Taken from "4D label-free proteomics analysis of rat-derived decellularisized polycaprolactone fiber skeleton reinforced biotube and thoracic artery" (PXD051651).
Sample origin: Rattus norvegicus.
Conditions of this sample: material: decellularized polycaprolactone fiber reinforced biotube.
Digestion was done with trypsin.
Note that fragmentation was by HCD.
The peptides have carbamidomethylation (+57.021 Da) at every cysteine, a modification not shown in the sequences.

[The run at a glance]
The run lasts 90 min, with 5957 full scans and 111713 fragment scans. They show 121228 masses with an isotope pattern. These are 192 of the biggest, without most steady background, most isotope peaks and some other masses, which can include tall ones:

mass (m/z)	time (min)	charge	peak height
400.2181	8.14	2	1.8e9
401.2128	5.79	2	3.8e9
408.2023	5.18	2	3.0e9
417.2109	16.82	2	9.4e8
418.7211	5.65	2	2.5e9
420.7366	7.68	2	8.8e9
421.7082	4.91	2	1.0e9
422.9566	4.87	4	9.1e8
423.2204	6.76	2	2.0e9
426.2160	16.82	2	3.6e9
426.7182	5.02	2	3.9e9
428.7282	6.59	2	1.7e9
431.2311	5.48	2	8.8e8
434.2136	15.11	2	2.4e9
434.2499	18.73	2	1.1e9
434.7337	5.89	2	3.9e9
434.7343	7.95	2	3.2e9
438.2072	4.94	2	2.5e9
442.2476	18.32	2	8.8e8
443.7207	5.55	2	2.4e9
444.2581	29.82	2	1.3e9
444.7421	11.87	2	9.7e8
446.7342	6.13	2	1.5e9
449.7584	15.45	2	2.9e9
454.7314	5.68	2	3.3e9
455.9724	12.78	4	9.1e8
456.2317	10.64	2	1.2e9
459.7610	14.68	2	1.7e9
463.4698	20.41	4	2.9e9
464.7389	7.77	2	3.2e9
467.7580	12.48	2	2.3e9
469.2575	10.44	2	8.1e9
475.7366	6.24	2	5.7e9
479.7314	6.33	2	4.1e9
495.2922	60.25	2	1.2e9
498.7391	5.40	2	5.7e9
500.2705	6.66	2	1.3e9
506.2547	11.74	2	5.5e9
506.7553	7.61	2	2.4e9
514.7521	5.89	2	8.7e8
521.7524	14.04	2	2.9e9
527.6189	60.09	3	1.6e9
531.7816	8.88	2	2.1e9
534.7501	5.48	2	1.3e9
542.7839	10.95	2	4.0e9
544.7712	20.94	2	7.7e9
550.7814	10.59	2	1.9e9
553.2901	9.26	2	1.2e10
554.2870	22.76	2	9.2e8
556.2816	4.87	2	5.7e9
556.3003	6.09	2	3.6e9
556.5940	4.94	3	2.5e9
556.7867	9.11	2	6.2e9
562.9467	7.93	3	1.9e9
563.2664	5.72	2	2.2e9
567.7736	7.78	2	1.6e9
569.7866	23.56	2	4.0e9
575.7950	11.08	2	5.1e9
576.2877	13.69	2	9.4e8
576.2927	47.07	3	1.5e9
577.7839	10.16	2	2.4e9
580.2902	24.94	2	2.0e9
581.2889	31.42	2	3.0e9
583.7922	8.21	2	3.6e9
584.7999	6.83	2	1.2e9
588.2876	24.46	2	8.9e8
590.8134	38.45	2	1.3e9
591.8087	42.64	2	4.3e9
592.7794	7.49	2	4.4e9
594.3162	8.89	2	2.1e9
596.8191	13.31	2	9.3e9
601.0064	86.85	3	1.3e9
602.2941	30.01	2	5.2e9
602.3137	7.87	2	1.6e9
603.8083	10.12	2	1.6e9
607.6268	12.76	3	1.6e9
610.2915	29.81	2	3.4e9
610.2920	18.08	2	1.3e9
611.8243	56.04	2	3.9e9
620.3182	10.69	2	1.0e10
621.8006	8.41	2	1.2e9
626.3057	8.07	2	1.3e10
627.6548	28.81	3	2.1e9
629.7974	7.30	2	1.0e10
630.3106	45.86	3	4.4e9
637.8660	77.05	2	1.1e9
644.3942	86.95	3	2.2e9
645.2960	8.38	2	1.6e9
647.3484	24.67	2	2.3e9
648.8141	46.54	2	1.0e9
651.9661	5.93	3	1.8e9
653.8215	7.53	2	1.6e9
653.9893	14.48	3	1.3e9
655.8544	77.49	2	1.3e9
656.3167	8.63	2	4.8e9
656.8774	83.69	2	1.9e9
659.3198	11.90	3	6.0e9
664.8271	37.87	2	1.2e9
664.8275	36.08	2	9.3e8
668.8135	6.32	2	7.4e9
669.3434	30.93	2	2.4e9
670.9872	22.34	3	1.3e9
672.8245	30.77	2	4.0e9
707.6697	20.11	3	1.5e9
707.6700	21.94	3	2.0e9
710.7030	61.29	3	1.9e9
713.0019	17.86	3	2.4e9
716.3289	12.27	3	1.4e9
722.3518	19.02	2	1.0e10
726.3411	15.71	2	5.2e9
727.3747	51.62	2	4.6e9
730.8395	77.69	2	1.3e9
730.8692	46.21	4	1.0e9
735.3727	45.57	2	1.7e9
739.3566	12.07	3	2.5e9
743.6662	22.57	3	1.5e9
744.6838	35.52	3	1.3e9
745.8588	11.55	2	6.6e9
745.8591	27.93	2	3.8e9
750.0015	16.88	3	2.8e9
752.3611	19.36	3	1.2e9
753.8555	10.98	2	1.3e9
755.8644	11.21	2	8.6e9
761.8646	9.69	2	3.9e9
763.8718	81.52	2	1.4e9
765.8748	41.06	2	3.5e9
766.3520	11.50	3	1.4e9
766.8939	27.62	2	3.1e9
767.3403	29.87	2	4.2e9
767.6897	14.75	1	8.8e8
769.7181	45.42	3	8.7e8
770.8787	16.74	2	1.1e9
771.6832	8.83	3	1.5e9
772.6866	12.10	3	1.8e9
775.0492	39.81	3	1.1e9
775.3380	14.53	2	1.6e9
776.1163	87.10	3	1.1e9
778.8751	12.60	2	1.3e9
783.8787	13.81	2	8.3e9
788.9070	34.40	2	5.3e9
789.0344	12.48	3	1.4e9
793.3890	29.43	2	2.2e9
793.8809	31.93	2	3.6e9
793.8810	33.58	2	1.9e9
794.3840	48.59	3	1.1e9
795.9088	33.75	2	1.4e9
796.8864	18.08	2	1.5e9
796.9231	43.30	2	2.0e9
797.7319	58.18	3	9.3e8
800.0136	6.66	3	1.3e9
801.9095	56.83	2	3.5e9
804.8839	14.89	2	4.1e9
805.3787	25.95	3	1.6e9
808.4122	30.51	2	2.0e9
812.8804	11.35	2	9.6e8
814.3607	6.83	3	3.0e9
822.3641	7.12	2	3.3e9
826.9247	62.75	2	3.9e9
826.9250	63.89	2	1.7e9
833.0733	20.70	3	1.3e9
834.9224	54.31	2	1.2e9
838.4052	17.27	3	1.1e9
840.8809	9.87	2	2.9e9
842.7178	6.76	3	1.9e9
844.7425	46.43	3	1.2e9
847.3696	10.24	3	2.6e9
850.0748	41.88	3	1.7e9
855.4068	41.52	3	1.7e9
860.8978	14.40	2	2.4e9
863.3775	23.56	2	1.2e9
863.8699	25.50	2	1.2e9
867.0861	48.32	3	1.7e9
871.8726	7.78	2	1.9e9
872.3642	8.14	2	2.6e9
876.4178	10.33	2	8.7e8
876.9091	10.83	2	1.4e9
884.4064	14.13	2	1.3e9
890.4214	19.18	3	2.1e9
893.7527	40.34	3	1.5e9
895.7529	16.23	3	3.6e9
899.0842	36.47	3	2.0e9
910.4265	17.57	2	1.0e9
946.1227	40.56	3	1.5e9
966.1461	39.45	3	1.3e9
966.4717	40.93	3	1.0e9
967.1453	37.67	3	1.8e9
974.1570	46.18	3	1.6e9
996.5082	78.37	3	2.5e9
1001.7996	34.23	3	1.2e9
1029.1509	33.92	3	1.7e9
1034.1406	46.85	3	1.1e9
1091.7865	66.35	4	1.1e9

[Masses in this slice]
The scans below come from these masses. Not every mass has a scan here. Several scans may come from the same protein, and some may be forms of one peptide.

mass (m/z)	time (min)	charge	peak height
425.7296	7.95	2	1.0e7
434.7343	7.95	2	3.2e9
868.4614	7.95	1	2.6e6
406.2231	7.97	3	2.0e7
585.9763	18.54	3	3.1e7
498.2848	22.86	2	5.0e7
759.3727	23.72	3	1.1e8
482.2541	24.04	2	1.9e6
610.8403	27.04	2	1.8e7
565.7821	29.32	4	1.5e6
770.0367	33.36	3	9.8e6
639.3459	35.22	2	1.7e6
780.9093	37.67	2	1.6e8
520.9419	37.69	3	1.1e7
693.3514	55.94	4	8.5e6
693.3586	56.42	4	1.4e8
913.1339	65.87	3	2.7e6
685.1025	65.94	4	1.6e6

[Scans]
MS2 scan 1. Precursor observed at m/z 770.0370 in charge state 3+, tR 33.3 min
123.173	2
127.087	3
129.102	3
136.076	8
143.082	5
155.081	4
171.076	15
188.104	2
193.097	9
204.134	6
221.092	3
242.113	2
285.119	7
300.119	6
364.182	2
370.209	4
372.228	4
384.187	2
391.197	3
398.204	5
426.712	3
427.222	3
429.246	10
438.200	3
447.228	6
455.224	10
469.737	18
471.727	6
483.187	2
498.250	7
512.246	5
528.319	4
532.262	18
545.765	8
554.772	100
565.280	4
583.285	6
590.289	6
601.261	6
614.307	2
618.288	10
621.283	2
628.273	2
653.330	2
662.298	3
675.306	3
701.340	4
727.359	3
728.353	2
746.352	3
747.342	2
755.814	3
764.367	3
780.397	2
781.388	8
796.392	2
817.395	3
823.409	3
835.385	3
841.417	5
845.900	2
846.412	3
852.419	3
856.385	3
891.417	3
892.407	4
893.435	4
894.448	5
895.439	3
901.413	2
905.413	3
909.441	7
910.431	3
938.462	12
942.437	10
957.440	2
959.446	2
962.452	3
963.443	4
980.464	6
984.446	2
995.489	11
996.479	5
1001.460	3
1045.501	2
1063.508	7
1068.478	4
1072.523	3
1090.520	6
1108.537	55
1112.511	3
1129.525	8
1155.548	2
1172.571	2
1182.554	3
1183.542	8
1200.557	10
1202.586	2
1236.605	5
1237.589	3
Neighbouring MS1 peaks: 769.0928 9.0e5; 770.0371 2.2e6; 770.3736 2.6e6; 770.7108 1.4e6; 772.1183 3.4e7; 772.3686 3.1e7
Possible peptides: no peptide assigned

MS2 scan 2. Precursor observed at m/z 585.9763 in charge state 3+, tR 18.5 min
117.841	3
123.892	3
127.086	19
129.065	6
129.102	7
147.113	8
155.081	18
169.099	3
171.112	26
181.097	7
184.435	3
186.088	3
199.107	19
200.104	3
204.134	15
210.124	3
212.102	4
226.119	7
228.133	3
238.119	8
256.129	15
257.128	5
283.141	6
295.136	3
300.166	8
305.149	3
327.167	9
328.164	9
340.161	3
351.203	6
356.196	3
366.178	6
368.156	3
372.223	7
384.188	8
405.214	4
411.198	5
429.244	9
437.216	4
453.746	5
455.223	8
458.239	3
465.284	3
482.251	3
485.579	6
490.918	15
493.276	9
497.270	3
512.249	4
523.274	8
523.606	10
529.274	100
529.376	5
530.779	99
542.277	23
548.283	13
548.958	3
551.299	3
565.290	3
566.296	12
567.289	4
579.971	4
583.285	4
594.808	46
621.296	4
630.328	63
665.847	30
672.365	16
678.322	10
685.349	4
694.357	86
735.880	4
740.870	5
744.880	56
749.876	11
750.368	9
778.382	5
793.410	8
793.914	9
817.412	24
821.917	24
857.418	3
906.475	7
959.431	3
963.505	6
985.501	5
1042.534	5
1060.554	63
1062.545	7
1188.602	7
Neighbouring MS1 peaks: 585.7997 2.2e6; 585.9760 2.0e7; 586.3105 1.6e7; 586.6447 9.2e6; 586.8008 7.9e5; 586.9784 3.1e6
Possible peptides:
1) IGPTGAAGAPGPHGSVGPAGK	0.99
Assignments:
- internal GP-28, 127.09
- internal GA, 129.07
- y1-18, 129.10
- y1, 147.11
- internal GP, 155.08
- b2, 171.11
- internal PT-18, 181.10
- internal PT, 199.11
- internal GAA, 200.10
- y2, 204.13
- internal GAP, 226.12
- internal GPT-18, 238.12
- internal GPT, 256.13
- internal GAPG, 283.14
- internal PTGA, 327.17
- b4-18, 351.20
- y4, 372.22
- y9^2, 405.21
- y5, 429.24
- y10^2, 453.75
- internal PTGAAG, 455.22
- y11^2, 482.25
- b6, 497.27
- y19^3, 529.27
- y12^2, 530.78
- y20^3, 548.28
- y13^2, 566.30
- precursor-18^3, 579.97
- y14^2, 594.81
- y15^2, 630.33
- y16^2, 665.85
- y8, 672.37
- y17-18^2, 685.35
- y17^2, 694.36
- y18-18^2, 735.88
- y18^2, 744.88
- b10, 793.41
- y20^2, 821.92
- y10, 906.48
- y11, 963.51
- y12-18, 1042.53
- y12, 1060.55
- y14, 1188.60

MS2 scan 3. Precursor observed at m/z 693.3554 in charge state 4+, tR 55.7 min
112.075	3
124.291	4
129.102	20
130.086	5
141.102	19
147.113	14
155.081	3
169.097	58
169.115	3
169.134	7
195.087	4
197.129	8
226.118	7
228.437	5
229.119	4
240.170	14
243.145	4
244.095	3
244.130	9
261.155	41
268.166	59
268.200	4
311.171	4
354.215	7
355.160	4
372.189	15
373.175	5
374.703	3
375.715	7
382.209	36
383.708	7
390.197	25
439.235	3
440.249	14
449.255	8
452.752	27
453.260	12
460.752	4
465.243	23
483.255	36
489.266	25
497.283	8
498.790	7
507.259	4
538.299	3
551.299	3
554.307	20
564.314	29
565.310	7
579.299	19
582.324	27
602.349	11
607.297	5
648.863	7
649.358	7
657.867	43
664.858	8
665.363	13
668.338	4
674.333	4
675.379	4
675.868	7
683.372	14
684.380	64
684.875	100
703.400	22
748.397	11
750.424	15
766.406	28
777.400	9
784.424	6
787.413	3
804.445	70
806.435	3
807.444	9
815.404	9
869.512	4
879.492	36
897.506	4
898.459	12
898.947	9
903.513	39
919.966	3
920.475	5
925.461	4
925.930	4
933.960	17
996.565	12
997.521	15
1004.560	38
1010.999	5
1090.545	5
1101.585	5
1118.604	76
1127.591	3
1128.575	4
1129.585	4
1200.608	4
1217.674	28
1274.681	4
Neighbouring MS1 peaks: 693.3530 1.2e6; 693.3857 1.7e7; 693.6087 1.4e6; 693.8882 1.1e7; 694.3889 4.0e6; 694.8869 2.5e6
Possible peptides:
1) GHNGLQGLP(ox)GLAGLHGDQGAPGPVGPAGPR	0.40
2) something unlisted	0.60
Assignments:
- b2, 195.09
- y8^2, 375.72
- y10^2, 452.75
- y5, 497.28
- y6, 554.31
- a6, 579.30
- b6, 607.30
- b22^3, 674.33
- b16^2, 748.40
- y8, 750.42
- b8, 777.40
- y9, 807.44
- b19^2, 898.46
- b20-17^2, 925.46
- b20^2, 933.96
- y22^2, 997.52
- b22^2, 1011.00
- b25-18^2, 1128.58

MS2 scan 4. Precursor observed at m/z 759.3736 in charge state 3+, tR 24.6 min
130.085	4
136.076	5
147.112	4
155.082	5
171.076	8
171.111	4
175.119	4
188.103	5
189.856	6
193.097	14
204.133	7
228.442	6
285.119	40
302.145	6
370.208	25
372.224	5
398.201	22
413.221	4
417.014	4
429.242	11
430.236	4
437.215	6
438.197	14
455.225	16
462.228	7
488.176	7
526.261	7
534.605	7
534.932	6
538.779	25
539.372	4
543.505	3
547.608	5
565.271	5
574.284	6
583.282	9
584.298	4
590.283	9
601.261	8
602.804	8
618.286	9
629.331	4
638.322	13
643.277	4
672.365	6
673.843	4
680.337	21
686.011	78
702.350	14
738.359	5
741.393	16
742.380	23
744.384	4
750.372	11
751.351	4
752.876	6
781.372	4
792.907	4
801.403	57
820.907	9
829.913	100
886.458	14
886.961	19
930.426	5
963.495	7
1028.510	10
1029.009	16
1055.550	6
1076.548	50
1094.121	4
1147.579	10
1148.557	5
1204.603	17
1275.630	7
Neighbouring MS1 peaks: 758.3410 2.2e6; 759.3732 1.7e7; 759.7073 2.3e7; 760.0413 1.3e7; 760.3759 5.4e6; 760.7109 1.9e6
Against scan 2, the neutral mass is about 520.19 Da heavier. The peaks in common include that scan's y1, y2, y4, y5, y8 and y11.
Possible peptides:
1) GYP(ox)GNIGPTGAAGAP(ox)GPHGSVGPAGK	0.70
2) something unlisted	0.30
Assignments:
- y1-17, 130.09
- Imm-Y, 136.08
- y1, 147.11
- internal GP, 155.08
- internal P(ox)G, 171.08
- internal IG, 171.11
- a2, 193.10
- y2, 204.13
- internal P(ox)GN, 285.12
- y4, 372.22
- internal P(ox)GNI, 398.20
- y5, 429.24
- internal P(ox)GNIG, 455.23
- b5-17, 488.18
- y12^2, 538.78
- b6-17, 601.26
- y14^2, 602.80
- b6, 618.29
- y15^2, 638.32
- y8, 672.37
- y16^2, 673.84
- y24^3, 686.01
- y17^2, 702.35
- y18^2, 752.88
- y19^2, 801.40
- y20-18^2, 820.91
- y20^2, 829.91
- y21^2, 886.46
- y21^2 M+1, 886.96
- b10, 930.43
- y11, 963.50
- y24^2, 1028.51
- y24^2 M+1, 1029.01
- y12, 1076.55
- y13, 1147.58
- y14, 1204.60
- y15, 1275.63

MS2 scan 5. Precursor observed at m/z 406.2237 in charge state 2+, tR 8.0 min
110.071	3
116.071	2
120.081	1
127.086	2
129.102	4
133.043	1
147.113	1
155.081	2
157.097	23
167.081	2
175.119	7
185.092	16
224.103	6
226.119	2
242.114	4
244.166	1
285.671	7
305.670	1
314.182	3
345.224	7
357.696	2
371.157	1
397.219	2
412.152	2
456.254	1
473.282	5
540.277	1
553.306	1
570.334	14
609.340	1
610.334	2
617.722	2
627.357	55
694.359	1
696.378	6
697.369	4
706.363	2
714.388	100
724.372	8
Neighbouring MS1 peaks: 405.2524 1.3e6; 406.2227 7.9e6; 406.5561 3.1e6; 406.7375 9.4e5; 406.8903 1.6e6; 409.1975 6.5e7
Possible peptides:
1) PSGPQGIR	0.99
Assignments:
- internal GP-28, 127.09
- internal GP, 155.08
- a2, 157.10
- b2-18, 167.08
- y1, 175.12
- b2, 185.09
- b3-18, 224.10
- internal PQ, 226.12
- b3, 242.11
- y5^2, 285.67
- y6-17^2, 305.67
- y6^2, 314.18
- y3, 345.22
- y7^2, 357.70
- precursor-18^2, 397.22
- y4-17, 456.25
- y4, 473.28
- y5-17, 553.31
- y5, 570.33
- y6-17, 610.33
- y6, 627.36
- y7-18, 696.38
- y7-17, 697.37
- y7, 714.39

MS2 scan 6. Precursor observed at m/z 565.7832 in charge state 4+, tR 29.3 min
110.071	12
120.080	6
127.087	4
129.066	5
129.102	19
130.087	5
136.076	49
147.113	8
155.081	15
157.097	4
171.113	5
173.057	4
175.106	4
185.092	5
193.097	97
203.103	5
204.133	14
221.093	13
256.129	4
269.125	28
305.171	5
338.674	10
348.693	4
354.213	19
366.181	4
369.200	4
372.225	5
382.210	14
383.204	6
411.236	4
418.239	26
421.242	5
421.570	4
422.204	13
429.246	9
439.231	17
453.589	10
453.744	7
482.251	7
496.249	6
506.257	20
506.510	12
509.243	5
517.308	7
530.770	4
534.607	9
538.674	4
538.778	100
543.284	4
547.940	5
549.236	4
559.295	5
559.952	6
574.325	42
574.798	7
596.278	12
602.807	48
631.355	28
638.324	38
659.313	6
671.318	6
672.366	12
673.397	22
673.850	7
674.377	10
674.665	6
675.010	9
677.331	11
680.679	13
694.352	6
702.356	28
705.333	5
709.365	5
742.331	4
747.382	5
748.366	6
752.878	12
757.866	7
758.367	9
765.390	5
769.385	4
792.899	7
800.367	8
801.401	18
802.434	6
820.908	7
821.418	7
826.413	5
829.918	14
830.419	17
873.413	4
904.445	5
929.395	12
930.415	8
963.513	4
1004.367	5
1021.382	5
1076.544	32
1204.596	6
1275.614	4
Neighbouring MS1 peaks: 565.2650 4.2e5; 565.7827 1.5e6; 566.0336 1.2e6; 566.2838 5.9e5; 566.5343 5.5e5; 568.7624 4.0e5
Relative to scan 2, this peptide measures about 504.20 Da heavier. Shared peaks include that scan's y1, y2, y4, y5, y8, y10^2, y11 and y11^2.
Possible peptides:
1) GYPGNIGPTGAAGAP(ox)GPHGSVGPAGK	0.90
Assignments:
- Imm-H, 110.07
- internal PG-28, 127.09
- internal GA, 129.07
- y1-18, 129.10
- y1-17, 130.09
- Imm-Y, 136.08
- y1, 147.11
- internal PG, 155.08
- internal VG, 157.10
- internal IG, 171.11
- internal AP(ox), 185.09
- a2, 193.10
- y2, 204.13
- b2, 221.09
- internal GPT, 256.13
- internal PGN, 269.13
- y4-18, 354.21
- y4, 372.23
- internal PGNI, 382.21
- y13^3, 383.20
- y5, 429.25
- internal PGNIG, 439.23
- y10^2, 453.74
- y11^2, 482.25
- y19^3, 534.61
- y12^2, 538.78
- y14^2, 602.81
- y15^2, 638.32
- b7, 659.31
- y8, 672.37
- y16^2, 673.85
- y24^3, 680.68
- y17^2, 702.36
- y18^2, 752.88
- y19-17^2, 792.90
- y19^2, 801.40
- y20-18^2, 820.91
- y20^2, 829.92
- y20^2 M+1, 830.42
- y11, 963.51
- y12, 1076.54
- y14, 1204.60

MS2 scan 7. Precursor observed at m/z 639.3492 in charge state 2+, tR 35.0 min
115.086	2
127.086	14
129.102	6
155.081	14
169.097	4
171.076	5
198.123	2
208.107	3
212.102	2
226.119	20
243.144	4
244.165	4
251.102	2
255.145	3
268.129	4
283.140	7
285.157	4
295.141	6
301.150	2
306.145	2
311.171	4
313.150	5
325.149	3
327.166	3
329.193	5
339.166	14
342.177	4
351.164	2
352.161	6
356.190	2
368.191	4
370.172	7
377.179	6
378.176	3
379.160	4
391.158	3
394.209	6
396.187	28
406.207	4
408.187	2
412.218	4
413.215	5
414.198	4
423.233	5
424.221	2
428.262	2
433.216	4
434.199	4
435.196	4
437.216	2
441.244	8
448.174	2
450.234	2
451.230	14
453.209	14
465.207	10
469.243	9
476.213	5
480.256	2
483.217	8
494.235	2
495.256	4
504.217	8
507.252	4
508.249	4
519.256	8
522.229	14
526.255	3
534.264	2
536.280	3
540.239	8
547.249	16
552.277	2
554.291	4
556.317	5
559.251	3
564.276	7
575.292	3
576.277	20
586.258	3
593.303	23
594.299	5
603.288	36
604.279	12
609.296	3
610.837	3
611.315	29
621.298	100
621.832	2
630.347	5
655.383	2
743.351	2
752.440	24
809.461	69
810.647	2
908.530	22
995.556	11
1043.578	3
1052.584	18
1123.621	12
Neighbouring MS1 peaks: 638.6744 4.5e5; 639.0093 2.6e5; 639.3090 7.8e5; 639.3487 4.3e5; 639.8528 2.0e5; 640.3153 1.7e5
Possible peptides:
1) GPAGSVGPVGAVGPR	0.99
Assignments:
- a2, 127.09
- b2, 155.08
- a3, 198.12
- b3-18, 208.11
- b3, 226.12
- y2-17, 255.15
- b4, 283.14
- internal GAVG, 285.16
- internal GSVG, 301.15
- internal GPVG, 311.17
- internal PAGS, 313.15
- y3, 329.19
- a5, 342.18
- b5-18, 352.16
- b5, 370.17
- internal PAGSV, 412.22
- y4, 428.26
- a6, 441.24
- b6-18, 451.23
- b6, 469.24
- b7-18, 508.25
- y6, 556.32
- y14^2, 610.84
- precursor-18^2, 630.35
- y7, 655.38
- y8, 752.44
- y9, 809.46
- y10, 908.53
- y11, 995.56
- y12, 1052.58
- y13, 1123.62

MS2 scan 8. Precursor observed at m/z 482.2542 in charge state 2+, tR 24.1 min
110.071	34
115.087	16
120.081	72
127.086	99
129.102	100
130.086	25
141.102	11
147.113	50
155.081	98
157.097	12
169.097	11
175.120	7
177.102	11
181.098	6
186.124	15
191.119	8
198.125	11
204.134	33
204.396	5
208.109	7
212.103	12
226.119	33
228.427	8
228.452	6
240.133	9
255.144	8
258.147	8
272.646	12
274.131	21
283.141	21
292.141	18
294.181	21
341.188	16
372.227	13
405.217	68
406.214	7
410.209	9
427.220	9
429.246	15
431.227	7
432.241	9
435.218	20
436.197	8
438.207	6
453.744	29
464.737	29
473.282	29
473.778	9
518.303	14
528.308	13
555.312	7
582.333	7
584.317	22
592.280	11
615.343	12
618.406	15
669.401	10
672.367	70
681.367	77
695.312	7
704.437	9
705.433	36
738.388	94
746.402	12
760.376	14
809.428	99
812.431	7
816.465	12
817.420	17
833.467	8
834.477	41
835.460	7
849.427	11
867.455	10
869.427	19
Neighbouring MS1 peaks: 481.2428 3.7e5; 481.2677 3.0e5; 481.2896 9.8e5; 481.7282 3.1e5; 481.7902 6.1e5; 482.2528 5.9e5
Compared with scan 2, this peptide measures about 792.41 Da lighter. The peaks in common include that scan's y1, y2, y4, y5, y8, y9^2 and y10^2.
Possible peptides:
1) GPHGSVGPAGK	0.99
Assignments:
- Imm-H, 110.07
- a2, 127.09
- y1-18, 129.10
- y1-17, 130.09
- internal PA-28, 141.10
- y1, 147.11
- b2, 155.08
- internal VG, 157.10
- internal PA, 169.10
- y2-18, 186.12
- y2, 204.13
- internal GPA, 226.12
- y3-17, 258.15
- b3-18, 274.13
- internal GPAG, 283.14
- b3, 292.14
- y4, 372.23
- y9^2, 405.22
- y5, 429.25
- b5, 436.20
- y10^2, 453.74
- b7, 592.28
- y7, 615.34
- y8, 672.37
- b9, 760.38
- y9, 809.43

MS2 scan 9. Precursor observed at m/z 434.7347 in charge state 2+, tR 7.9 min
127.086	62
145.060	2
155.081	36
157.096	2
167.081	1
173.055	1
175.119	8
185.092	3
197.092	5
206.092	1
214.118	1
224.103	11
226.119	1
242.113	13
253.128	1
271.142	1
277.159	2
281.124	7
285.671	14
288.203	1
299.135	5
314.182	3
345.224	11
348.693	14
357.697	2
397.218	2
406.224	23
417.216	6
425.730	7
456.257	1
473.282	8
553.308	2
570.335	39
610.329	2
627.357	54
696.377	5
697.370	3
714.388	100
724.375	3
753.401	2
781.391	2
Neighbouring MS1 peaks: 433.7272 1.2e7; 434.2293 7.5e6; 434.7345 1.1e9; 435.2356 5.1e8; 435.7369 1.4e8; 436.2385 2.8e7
Relative to scan 5, this peptide measures about 57.02 Da heavier. The two peak together, so the shorter may have broken off the longer in the ion source. The peaks in common include scan 5's y3, y4, y5, y5^2, y6, y6^2, y7 and y7^2. Shifted by that mass: scan 5's b2 to 242.11 (b3 here), b3 to 299.14 (b4 here).
Possible peptides:
1) GPSGPQGIR	0.99
Assignments:
- a2, 127.09
- internal SG, 145.06
- b2, 155.08
- internal PS-28, 157.10
- internal PS-18, 167.08
- y1, 175.12
- internal PS, 185.09
- a3, 214.12
- b3-18, 224.10
- internal PQ, 226.12
- b3, 242.11
- a4, 271.14
- y5-17^2, 277.16
- b4-18, 281.12
- y5^2, 285.67
- y2, 288.20
- b4, 299.14
- y6^2, 314.18
- y3, 345.22
- y7-18^2, 348.69
- y7^2, 357.70
- y8-18^2, 397.22
- y8^2, 406.22
- precursor-18^2, 425.73
- y4-17, 456.26
- y4, 473.28
- y5-17, 553.31
- y5, 570.34
- y6-17, 610.33
- y6, 627.36
- y7-18, 696.38
- y7, 714.39

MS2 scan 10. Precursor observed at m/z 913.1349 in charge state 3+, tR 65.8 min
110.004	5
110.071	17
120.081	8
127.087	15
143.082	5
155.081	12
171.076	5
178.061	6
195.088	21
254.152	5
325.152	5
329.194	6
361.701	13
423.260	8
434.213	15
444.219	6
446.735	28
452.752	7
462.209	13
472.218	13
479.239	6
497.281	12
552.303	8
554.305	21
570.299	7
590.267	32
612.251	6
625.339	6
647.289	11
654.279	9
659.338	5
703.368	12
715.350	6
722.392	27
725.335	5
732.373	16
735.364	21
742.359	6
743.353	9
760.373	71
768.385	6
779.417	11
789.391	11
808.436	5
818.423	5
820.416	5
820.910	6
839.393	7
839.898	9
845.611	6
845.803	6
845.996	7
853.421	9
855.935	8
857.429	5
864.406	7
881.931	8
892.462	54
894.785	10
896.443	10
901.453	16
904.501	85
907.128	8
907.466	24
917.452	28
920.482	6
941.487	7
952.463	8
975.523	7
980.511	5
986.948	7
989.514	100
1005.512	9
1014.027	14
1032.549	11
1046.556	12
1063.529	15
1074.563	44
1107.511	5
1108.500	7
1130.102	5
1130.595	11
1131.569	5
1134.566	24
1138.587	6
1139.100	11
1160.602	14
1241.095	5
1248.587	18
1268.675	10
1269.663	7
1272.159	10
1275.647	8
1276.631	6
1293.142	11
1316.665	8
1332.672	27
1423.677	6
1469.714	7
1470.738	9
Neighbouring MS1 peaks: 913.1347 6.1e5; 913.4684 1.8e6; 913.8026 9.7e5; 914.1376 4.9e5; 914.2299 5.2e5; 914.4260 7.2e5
Possible peptides:
1) GHN(-nh3)GLQGLPGLAGLHGDQGAPGPVGPAGPR	0.60
2) GHNGLQ(-nh3)GLPGLAGLHGDQGAPGPVGPAGPR	0.10
3) something unlisted	0.30
Assignments, taking the likeliest candidate:
- Imm-H, 110.07
- internal PG-28, 127.09
- internal PG, 155.08
- b2, 195.09
- internal GPV, 254.15
- y3, 329.19
- a5, 434.21
- y10^2, 452.75
- b5, 462.21
- y5, 497.28
- y6, 554.31
- b6, 590.27
- b7, 647.29
- b15^2, 703.37
- a8, 732.37
- y16^2, 735.36
- b8-18, 742.36
- b8-17, 743.35
- b8, 760.37
- b17^2, 789.39
- y18^2, 820.42
- b18^2, 853.42
- y19^2, 855.94
- b9, 857.43
- b19^2, 881.93
- b10-18, 896.44
- y10, 904.50
- precursor-18^3, 907.13
- precursor-17^3, 907.47
- b20^2, 917.45
- y11, 975.52
- y22-18^2, 980.51
- y22^2, 989.51
- y12, 1032.55
- y24^2, 1074.56
- y25^2, 1138.59
- y13, 1160.60
- b14, 1268.68
- y28^2, 1272.16
- y14, 1275.65
- y15, 1332.67
- y16, 1469.71

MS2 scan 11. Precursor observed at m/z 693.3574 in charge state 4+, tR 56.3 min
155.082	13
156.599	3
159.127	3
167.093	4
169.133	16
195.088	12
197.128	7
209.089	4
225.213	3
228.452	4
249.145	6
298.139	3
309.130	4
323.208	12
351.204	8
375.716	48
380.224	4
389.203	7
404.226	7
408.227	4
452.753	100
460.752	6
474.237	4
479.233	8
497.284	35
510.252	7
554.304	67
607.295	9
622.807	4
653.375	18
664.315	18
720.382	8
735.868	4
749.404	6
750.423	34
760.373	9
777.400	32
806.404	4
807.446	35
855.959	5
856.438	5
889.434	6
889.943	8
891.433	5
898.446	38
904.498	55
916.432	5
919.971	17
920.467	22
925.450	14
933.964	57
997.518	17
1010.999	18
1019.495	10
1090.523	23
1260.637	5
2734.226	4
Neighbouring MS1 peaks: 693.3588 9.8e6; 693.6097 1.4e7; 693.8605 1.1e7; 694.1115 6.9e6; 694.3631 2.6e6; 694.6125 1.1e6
Possible peptides:
1) GHNGLQGLP(ox)GLAGLHGDQGAPGPVGPAGPR	0.40
2) something unlisted	0.60
Assignments:
- internal PG, 155.08
- a2, 167.09
- internal PV-28, 169.13
- b2, 195.09
- internal PV, 197.13
- y5^2, 249.15
- b3, 309.13
- internal PGPV, 351.20
- y8^2, 375.72
- b8^2, 389.20
- y9^2, 404.23
- internal PGPVG, 408.23
- y10^2, 452.75
- b10^2, 474.24
- b5, 479.23
- y5, 497.28
- y6, 554.30
- b6, 607.30
- y7, 653.38
- b7, 664.32
- a8, 749.40
- y8, 750.42
- b8-17, 760.37
- b8, 777.40
- y9, 807.45
- b19-18^2, 889.43
- b19-18^2 M+1, 889.94
- b19^2, 898.45
- y10, 904.50
- b20-17^2, 925.45
- b20^2, 933.96
- y22^2, 997.52
- b22^2, 1011.00

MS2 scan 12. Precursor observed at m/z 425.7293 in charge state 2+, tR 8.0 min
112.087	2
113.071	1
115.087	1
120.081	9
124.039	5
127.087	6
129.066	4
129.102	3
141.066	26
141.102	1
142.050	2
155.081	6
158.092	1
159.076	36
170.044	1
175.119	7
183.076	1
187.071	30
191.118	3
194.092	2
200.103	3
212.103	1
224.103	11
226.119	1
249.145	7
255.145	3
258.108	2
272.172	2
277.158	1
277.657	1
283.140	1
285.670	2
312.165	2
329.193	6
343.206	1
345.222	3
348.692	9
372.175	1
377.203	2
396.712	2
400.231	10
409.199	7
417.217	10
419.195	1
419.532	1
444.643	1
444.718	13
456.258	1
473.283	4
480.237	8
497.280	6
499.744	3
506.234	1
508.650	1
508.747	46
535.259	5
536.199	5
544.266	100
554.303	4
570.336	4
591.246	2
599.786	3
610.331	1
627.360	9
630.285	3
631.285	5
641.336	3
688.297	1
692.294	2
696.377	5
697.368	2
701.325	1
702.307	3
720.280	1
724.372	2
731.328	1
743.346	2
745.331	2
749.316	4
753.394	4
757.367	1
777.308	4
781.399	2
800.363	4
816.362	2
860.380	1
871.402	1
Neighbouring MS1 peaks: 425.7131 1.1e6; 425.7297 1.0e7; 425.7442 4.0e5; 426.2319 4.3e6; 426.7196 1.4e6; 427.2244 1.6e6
Relative to scan 9, this peptide measures about 18.01 Da lighter. The peaks in common include scan 9's b2, y1, y3, y4, y5, y5^2 and y6. Shifted by that mass, divided by the ion's charge: that scan's b3 to 224.10, y7 to 696.38, y7^2 to 348.69.
Possible peptides:
1) GPS(-h2o)GPQGIR	0.90
Assignments:
- Imm-R-17, 112.09
- a2, 127.09
- b2, 155.08
- y1-17, 158.09
- y1, 175.12
- b3, 224.10
- y5-17^2, 277.16
- y5^2, 285.67
- y3, 345.22
- y7^2, 348.69
- precursor-17^2, 417.22
- y4-17, 456.26
- y4, 473.28
- b6, 506.23
- y5, 570.34
- y6-17, 610.33
- y6, 627.36
- y7, 696.38

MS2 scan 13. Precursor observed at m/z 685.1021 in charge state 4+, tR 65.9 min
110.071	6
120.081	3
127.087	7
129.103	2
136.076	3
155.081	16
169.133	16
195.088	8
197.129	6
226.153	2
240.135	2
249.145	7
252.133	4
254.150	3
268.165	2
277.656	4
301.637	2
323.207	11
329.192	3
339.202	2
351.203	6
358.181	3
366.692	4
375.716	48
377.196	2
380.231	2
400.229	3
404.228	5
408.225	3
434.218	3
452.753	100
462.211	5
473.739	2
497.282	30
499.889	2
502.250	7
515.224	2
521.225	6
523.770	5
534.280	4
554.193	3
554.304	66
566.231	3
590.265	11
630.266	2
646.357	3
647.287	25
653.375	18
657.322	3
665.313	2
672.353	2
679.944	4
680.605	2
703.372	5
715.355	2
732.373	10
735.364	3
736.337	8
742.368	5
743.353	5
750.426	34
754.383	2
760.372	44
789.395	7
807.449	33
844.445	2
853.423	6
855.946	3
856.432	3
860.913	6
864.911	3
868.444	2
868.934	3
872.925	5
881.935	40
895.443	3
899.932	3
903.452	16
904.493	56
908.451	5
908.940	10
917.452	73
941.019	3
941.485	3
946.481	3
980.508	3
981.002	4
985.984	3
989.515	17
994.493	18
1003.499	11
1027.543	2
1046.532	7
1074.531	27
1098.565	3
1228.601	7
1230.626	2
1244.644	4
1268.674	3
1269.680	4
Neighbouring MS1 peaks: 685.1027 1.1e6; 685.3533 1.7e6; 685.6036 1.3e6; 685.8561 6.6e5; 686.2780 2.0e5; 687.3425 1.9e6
Possible peptides:
1) GHN(-nh3)GLQGLPGLAGLHGDQGAPGPVGPAGPR	0.65
2) GHNGLQ(-nh3)GLPGLAGLHGDQGAPGPVGPAGPR	0.05
3) something unlisted	0.30
Assignments, taking the likeliest candidate:
- Imm-H, 110.07
- internal PG-28, 127.09
- internal PG, 155.08
- internal PV-28, 169.13
- b2, 195.09
- internal PV, 197.13
- y5^2, 249.15
- internal PGP, 252.13
- internal GPV, 254.15
- internal GLP, 268.17
- y6^2, 277.66
- y3, 329.19
- internal PGLA, 339.20
- internal PGPV, 351.20
- y8^2, 375.72
- y4, 400.23
- y9^2, 404.23
- internal PGPVG, 408.23
- y10^2, 452.75
- b5, 462.21
- y5, 497.28
- y6, 554.30
- b6, 590.27
- b7-17, 630.27
- b7, 647.29
- y7, 653.38
- precursor-18^4, 680.61
- b15^2, 703.37
- a8, 732.37
- y16^2, 735.36
- b8-18, 742.37
- b8-17, 743.35
- y8, 750.43
- b8, 760.37
- b17^2, 789.40
- y9, 807.45
- b18^2, 853.42
- y19^2, 855.95
- b19-18^2, 872.93
- b19^2, 881.94
- y10, 904.49
- b20-18^2, 908.45
- b20-17^2, 908.94
- b20^2, 917.45
- y22-18^2, 980.51
- y22-17^2, 981.00
- b22-17^2, 985.98
- y22^2, 989.52
- b22^2, 994.49
- b12, 1098.57
- b14, 1268.67
- b14 M+1, 1269.68

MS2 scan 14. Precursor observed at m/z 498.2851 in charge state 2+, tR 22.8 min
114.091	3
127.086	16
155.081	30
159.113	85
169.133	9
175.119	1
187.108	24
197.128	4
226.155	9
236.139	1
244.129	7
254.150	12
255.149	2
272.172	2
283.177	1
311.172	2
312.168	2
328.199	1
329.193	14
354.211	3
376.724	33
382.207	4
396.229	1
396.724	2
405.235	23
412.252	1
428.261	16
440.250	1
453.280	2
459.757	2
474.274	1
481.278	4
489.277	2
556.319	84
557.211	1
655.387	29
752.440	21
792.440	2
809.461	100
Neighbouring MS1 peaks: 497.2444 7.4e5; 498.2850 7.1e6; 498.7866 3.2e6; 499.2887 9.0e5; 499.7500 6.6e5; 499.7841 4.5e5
Compared with scan 7, the neutral mass is about 282.13 Da lighter. Shared peaks include scan 7's y3, y4, y6, y7, y8 and y9.
Possible peptides:
1) SVGPVGAVGPR	0.99
Assignments:
- internal GP-28, 127.09
- internal GP, 155.08
- a2, 159.11
- internal PV-28, 169.13
- y1, 175.12
- b2, 187.11
- internal PV, 197.13
- b3, 244.13
- internal VGP, 254.15
- y2, 272.17
- internal GPVG, 311.17
- y3-17, 312.17
- y7^2, 328.20
- y3, 329.19
- y8^2, 376.72
- y9-17^2, 396.72
- y9^2, 405.24
- a5, 412.25
- y4, 428.26
- b5, 440.25
- internal PVGAVG, 481.28
- precursor-18^2, 489.28
- y6, 556.32
- y7, 655.39
- y8, 752.44
- y9-17, 792.44
- y9, 809.46

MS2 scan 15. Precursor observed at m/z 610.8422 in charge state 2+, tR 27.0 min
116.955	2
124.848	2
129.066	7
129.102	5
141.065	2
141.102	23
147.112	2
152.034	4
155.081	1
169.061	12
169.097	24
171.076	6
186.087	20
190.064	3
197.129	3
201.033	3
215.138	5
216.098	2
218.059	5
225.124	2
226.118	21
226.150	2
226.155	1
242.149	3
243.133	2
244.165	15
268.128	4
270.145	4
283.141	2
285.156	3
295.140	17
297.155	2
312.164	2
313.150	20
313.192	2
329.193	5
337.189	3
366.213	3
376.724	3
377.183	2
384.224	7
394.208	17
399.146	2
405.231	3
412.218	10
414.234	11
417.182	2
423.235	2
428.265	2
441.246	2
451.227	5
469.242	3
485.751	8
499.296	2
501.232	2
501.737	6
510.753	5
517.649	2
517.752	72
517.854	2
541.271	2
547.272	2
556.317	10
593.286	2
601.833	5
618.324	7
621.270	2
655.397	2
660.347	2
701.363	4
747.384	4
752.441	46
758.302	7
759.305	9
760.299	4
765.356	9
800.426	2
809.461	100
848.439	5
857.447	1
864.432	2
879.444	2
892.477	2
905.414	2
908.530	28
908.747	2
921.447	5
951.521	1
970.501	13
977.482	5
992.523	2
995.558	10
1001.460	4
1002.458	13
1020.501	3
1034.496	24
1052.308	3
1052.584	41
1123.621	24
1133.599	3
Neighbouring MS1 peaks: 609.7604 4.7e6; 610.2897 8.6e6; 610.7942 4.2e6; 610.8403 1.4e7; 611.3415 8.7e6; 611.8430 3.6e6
Against scan 7, this peptide measures about 57.01 Da lighter. Recurring here: that scan's y4, y6, y8, y9, y10, y11, y12 and y13. Shifted by that mass: scan 7's b5 to 313.15 (b4 here), b6 to 412.22 (b5 here).
Possible peptides:
1) PAGSVGPVGAVGPR	0.99
Assignments:
- internal AG, 129.07
- a2, 141.10
- internal GP, 155.08
- b2, 169.10
- internal PV, 197.13
- internal AGS, 216.10
- b3, 226.12
- a4, 285.16
- b4-18, 295.14
- y3-17, 312.16
- b4, 313.15
- y3, 329.19
- y8^2, 376.72
- a5, 384.22
- b5-18, 394.21
- y9^2, 405.23
- b5, 412.22
- y4, 428.27
- a6, 441.25
- b6-18, 451.23
- b6, 469.24
- y5, 499.30
- y6, 556.32
- precursor-18^2, 601.83
- y8, 752.44
- y9, 809.46
- y10, 908.53
- y11, 995.56
- y12, 1052.58
- y13, 1123.62

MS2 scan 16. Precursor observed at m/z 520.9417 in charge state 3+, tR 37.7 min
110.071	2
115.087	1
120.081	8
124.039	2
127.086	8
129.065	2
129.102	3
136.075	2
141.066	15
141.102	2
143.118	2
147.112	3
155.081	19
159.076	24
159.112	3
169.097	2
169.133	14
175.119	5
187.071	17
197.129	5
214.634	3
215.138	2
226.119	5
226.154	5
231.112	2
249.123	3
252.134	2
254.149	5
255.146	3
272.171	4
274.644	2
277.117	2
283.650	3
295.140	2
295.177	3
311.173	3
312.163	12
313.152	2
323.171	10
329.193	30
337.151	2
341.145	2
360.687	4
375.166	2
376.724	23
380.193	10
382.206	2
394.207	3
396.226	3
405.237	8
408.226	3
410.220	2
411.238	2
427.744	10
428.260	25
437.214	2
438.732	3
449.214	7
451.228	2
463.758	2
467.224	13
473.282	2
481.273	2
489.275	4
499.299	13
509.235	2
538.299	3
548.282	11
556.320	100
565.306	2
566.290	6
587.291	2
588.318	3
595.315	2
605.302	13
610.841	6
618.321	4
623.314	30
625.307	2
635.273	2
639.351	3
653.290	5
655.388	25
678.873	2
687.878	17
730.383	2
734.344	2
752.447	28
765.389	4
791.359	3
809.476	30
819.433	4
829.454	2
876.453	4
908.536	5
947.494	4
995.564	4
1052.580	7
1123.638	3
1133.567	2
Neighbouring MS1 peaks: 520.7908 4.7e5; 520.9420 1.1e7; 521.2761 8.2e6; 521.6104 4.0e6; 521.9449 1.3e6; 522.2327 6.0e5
Relative to scan 7, this peptide measures about 283.12 Da heavier. Recurring here: that scan's y4, y6, y7, y8, y10, y11, y12 and y14^2. Shifted by that mass: scan 7's b3 to 509.24 (b6 here), b5 to 653.29 (b8 here).
Possible peptides:
1) GEPGPAGSVGPVGAVGPR	0.99
Assignments:
- internal PG-28, 127.09
- internal AG, 129.07
- internal PA-28, 141.10
- internal PG, 155.08
- a2, 159.08
- internal PA, 169.10
- internal PV-28, 169.13
- y1, 175.12
- b2, 187.07
- internal PV, 197.13
- y4^2, 214.63
- y4^2 M+1, 215.14
- internal GPA, 226.12
- internal PGP, 252.13
- internal VGP, 254.15
- y2-17, 255.15
- y2, 272.17
- internal GPVG, 311.17
- y3-17, 312.16
- a4, 313.15
- internal PGPA, 323.17
- y3, 329.19
- b4, 341.15
- y8^2, 376.72
- internal PGPAG, 380.19
- y9^2, 405.24
- y4-17, 411.24
- y4, 428.26
- internal PGPAGS, 467.22
- y11-18^2, 489.28
- y5, 499.30
- b6, 509.24
- y6, 556.32
- y14^2, 610.84
- b8-18, 635.27
- y15^2, 639.35
- b8, 653.29
- y7, 655.39
- y16-18^2, 678.87
- y16^2, 687.88
- b9-18, 734.34
- y8, 752.45
- y10, 908.54
- y11, 995.56
- y12, 1052.58
- b14, 1133.57

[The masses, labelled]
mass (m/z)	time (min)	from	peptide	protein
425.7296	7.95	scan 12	GPS(-h2o)GPQGIR	Col1a2
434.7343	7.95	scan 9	GPSGPQGIR	Col1a2
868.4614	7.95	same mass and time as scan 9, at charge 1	GPSGPQGIR	Col1a2
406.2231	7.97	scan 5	PSGPQGIR	Col1a2
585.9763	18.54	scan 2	IGPTGAAGAPGPHGSVGPAGK	Col1a2
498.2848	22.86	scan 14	SVGPVGAVGPR	Col1a2
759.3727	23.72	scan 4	GYP(ox)GNIGPTGAAGAP(ox)GPHGSVGPAGK (uncertain)	Col1a2, if the peptide is right
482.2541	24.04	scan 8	GPHGSVGPAGK	Col1a2
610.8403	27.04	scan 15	PAGSVGPVGAVGPR	Col1a2
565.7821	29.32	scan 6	GYPGNIGPTGAAGAP(ox)GPHGSVGPAGK	Col1a2
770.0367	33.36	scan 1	not assigned	-
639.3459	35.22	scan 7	GPAGSVGPVGAVGPR	Col1a2
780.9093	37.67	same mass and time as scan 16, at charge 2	GEPGPAGSVGPVGAVGPR	Col1a2
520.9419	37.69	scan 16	GEPGPAGSVGPVGAVGPR	Col1a2
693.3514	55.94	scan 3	GHNGLQGLP(ox)GLAGLHGDQGAPGPVGPAGPR (only a guess)	Col1a2, if the peptide is right
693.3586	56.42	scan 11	GHNGLQGLP(ox)GLAGLHGDQGAPGPVGPAGPR (only a guess)	Col1a2, if the peptide is right
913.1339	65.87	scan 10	GHN(-nh3)GLQGLPGLAGLHGDQGAPGPVGPAGPR (uncertain)	Col1a2, if the peptide is right
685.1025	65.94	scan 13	GHN(-nh3)GLQGLPGLAGLHGDQGAPGPVGPAGPR (uncertain)	Col1a2, if the peptide is right

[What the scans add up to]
- Scans 2, 5, 6, 7, 8, 9, 12, 14, 15 and 16: 9 peptides of Collagen alpha-2(I) chain (Col1a2, P02466). These scans cover residues 955-980 and 985-1011 of its 1372 residues. Scans 3, 4, 10, 11 and 13 may belong here too.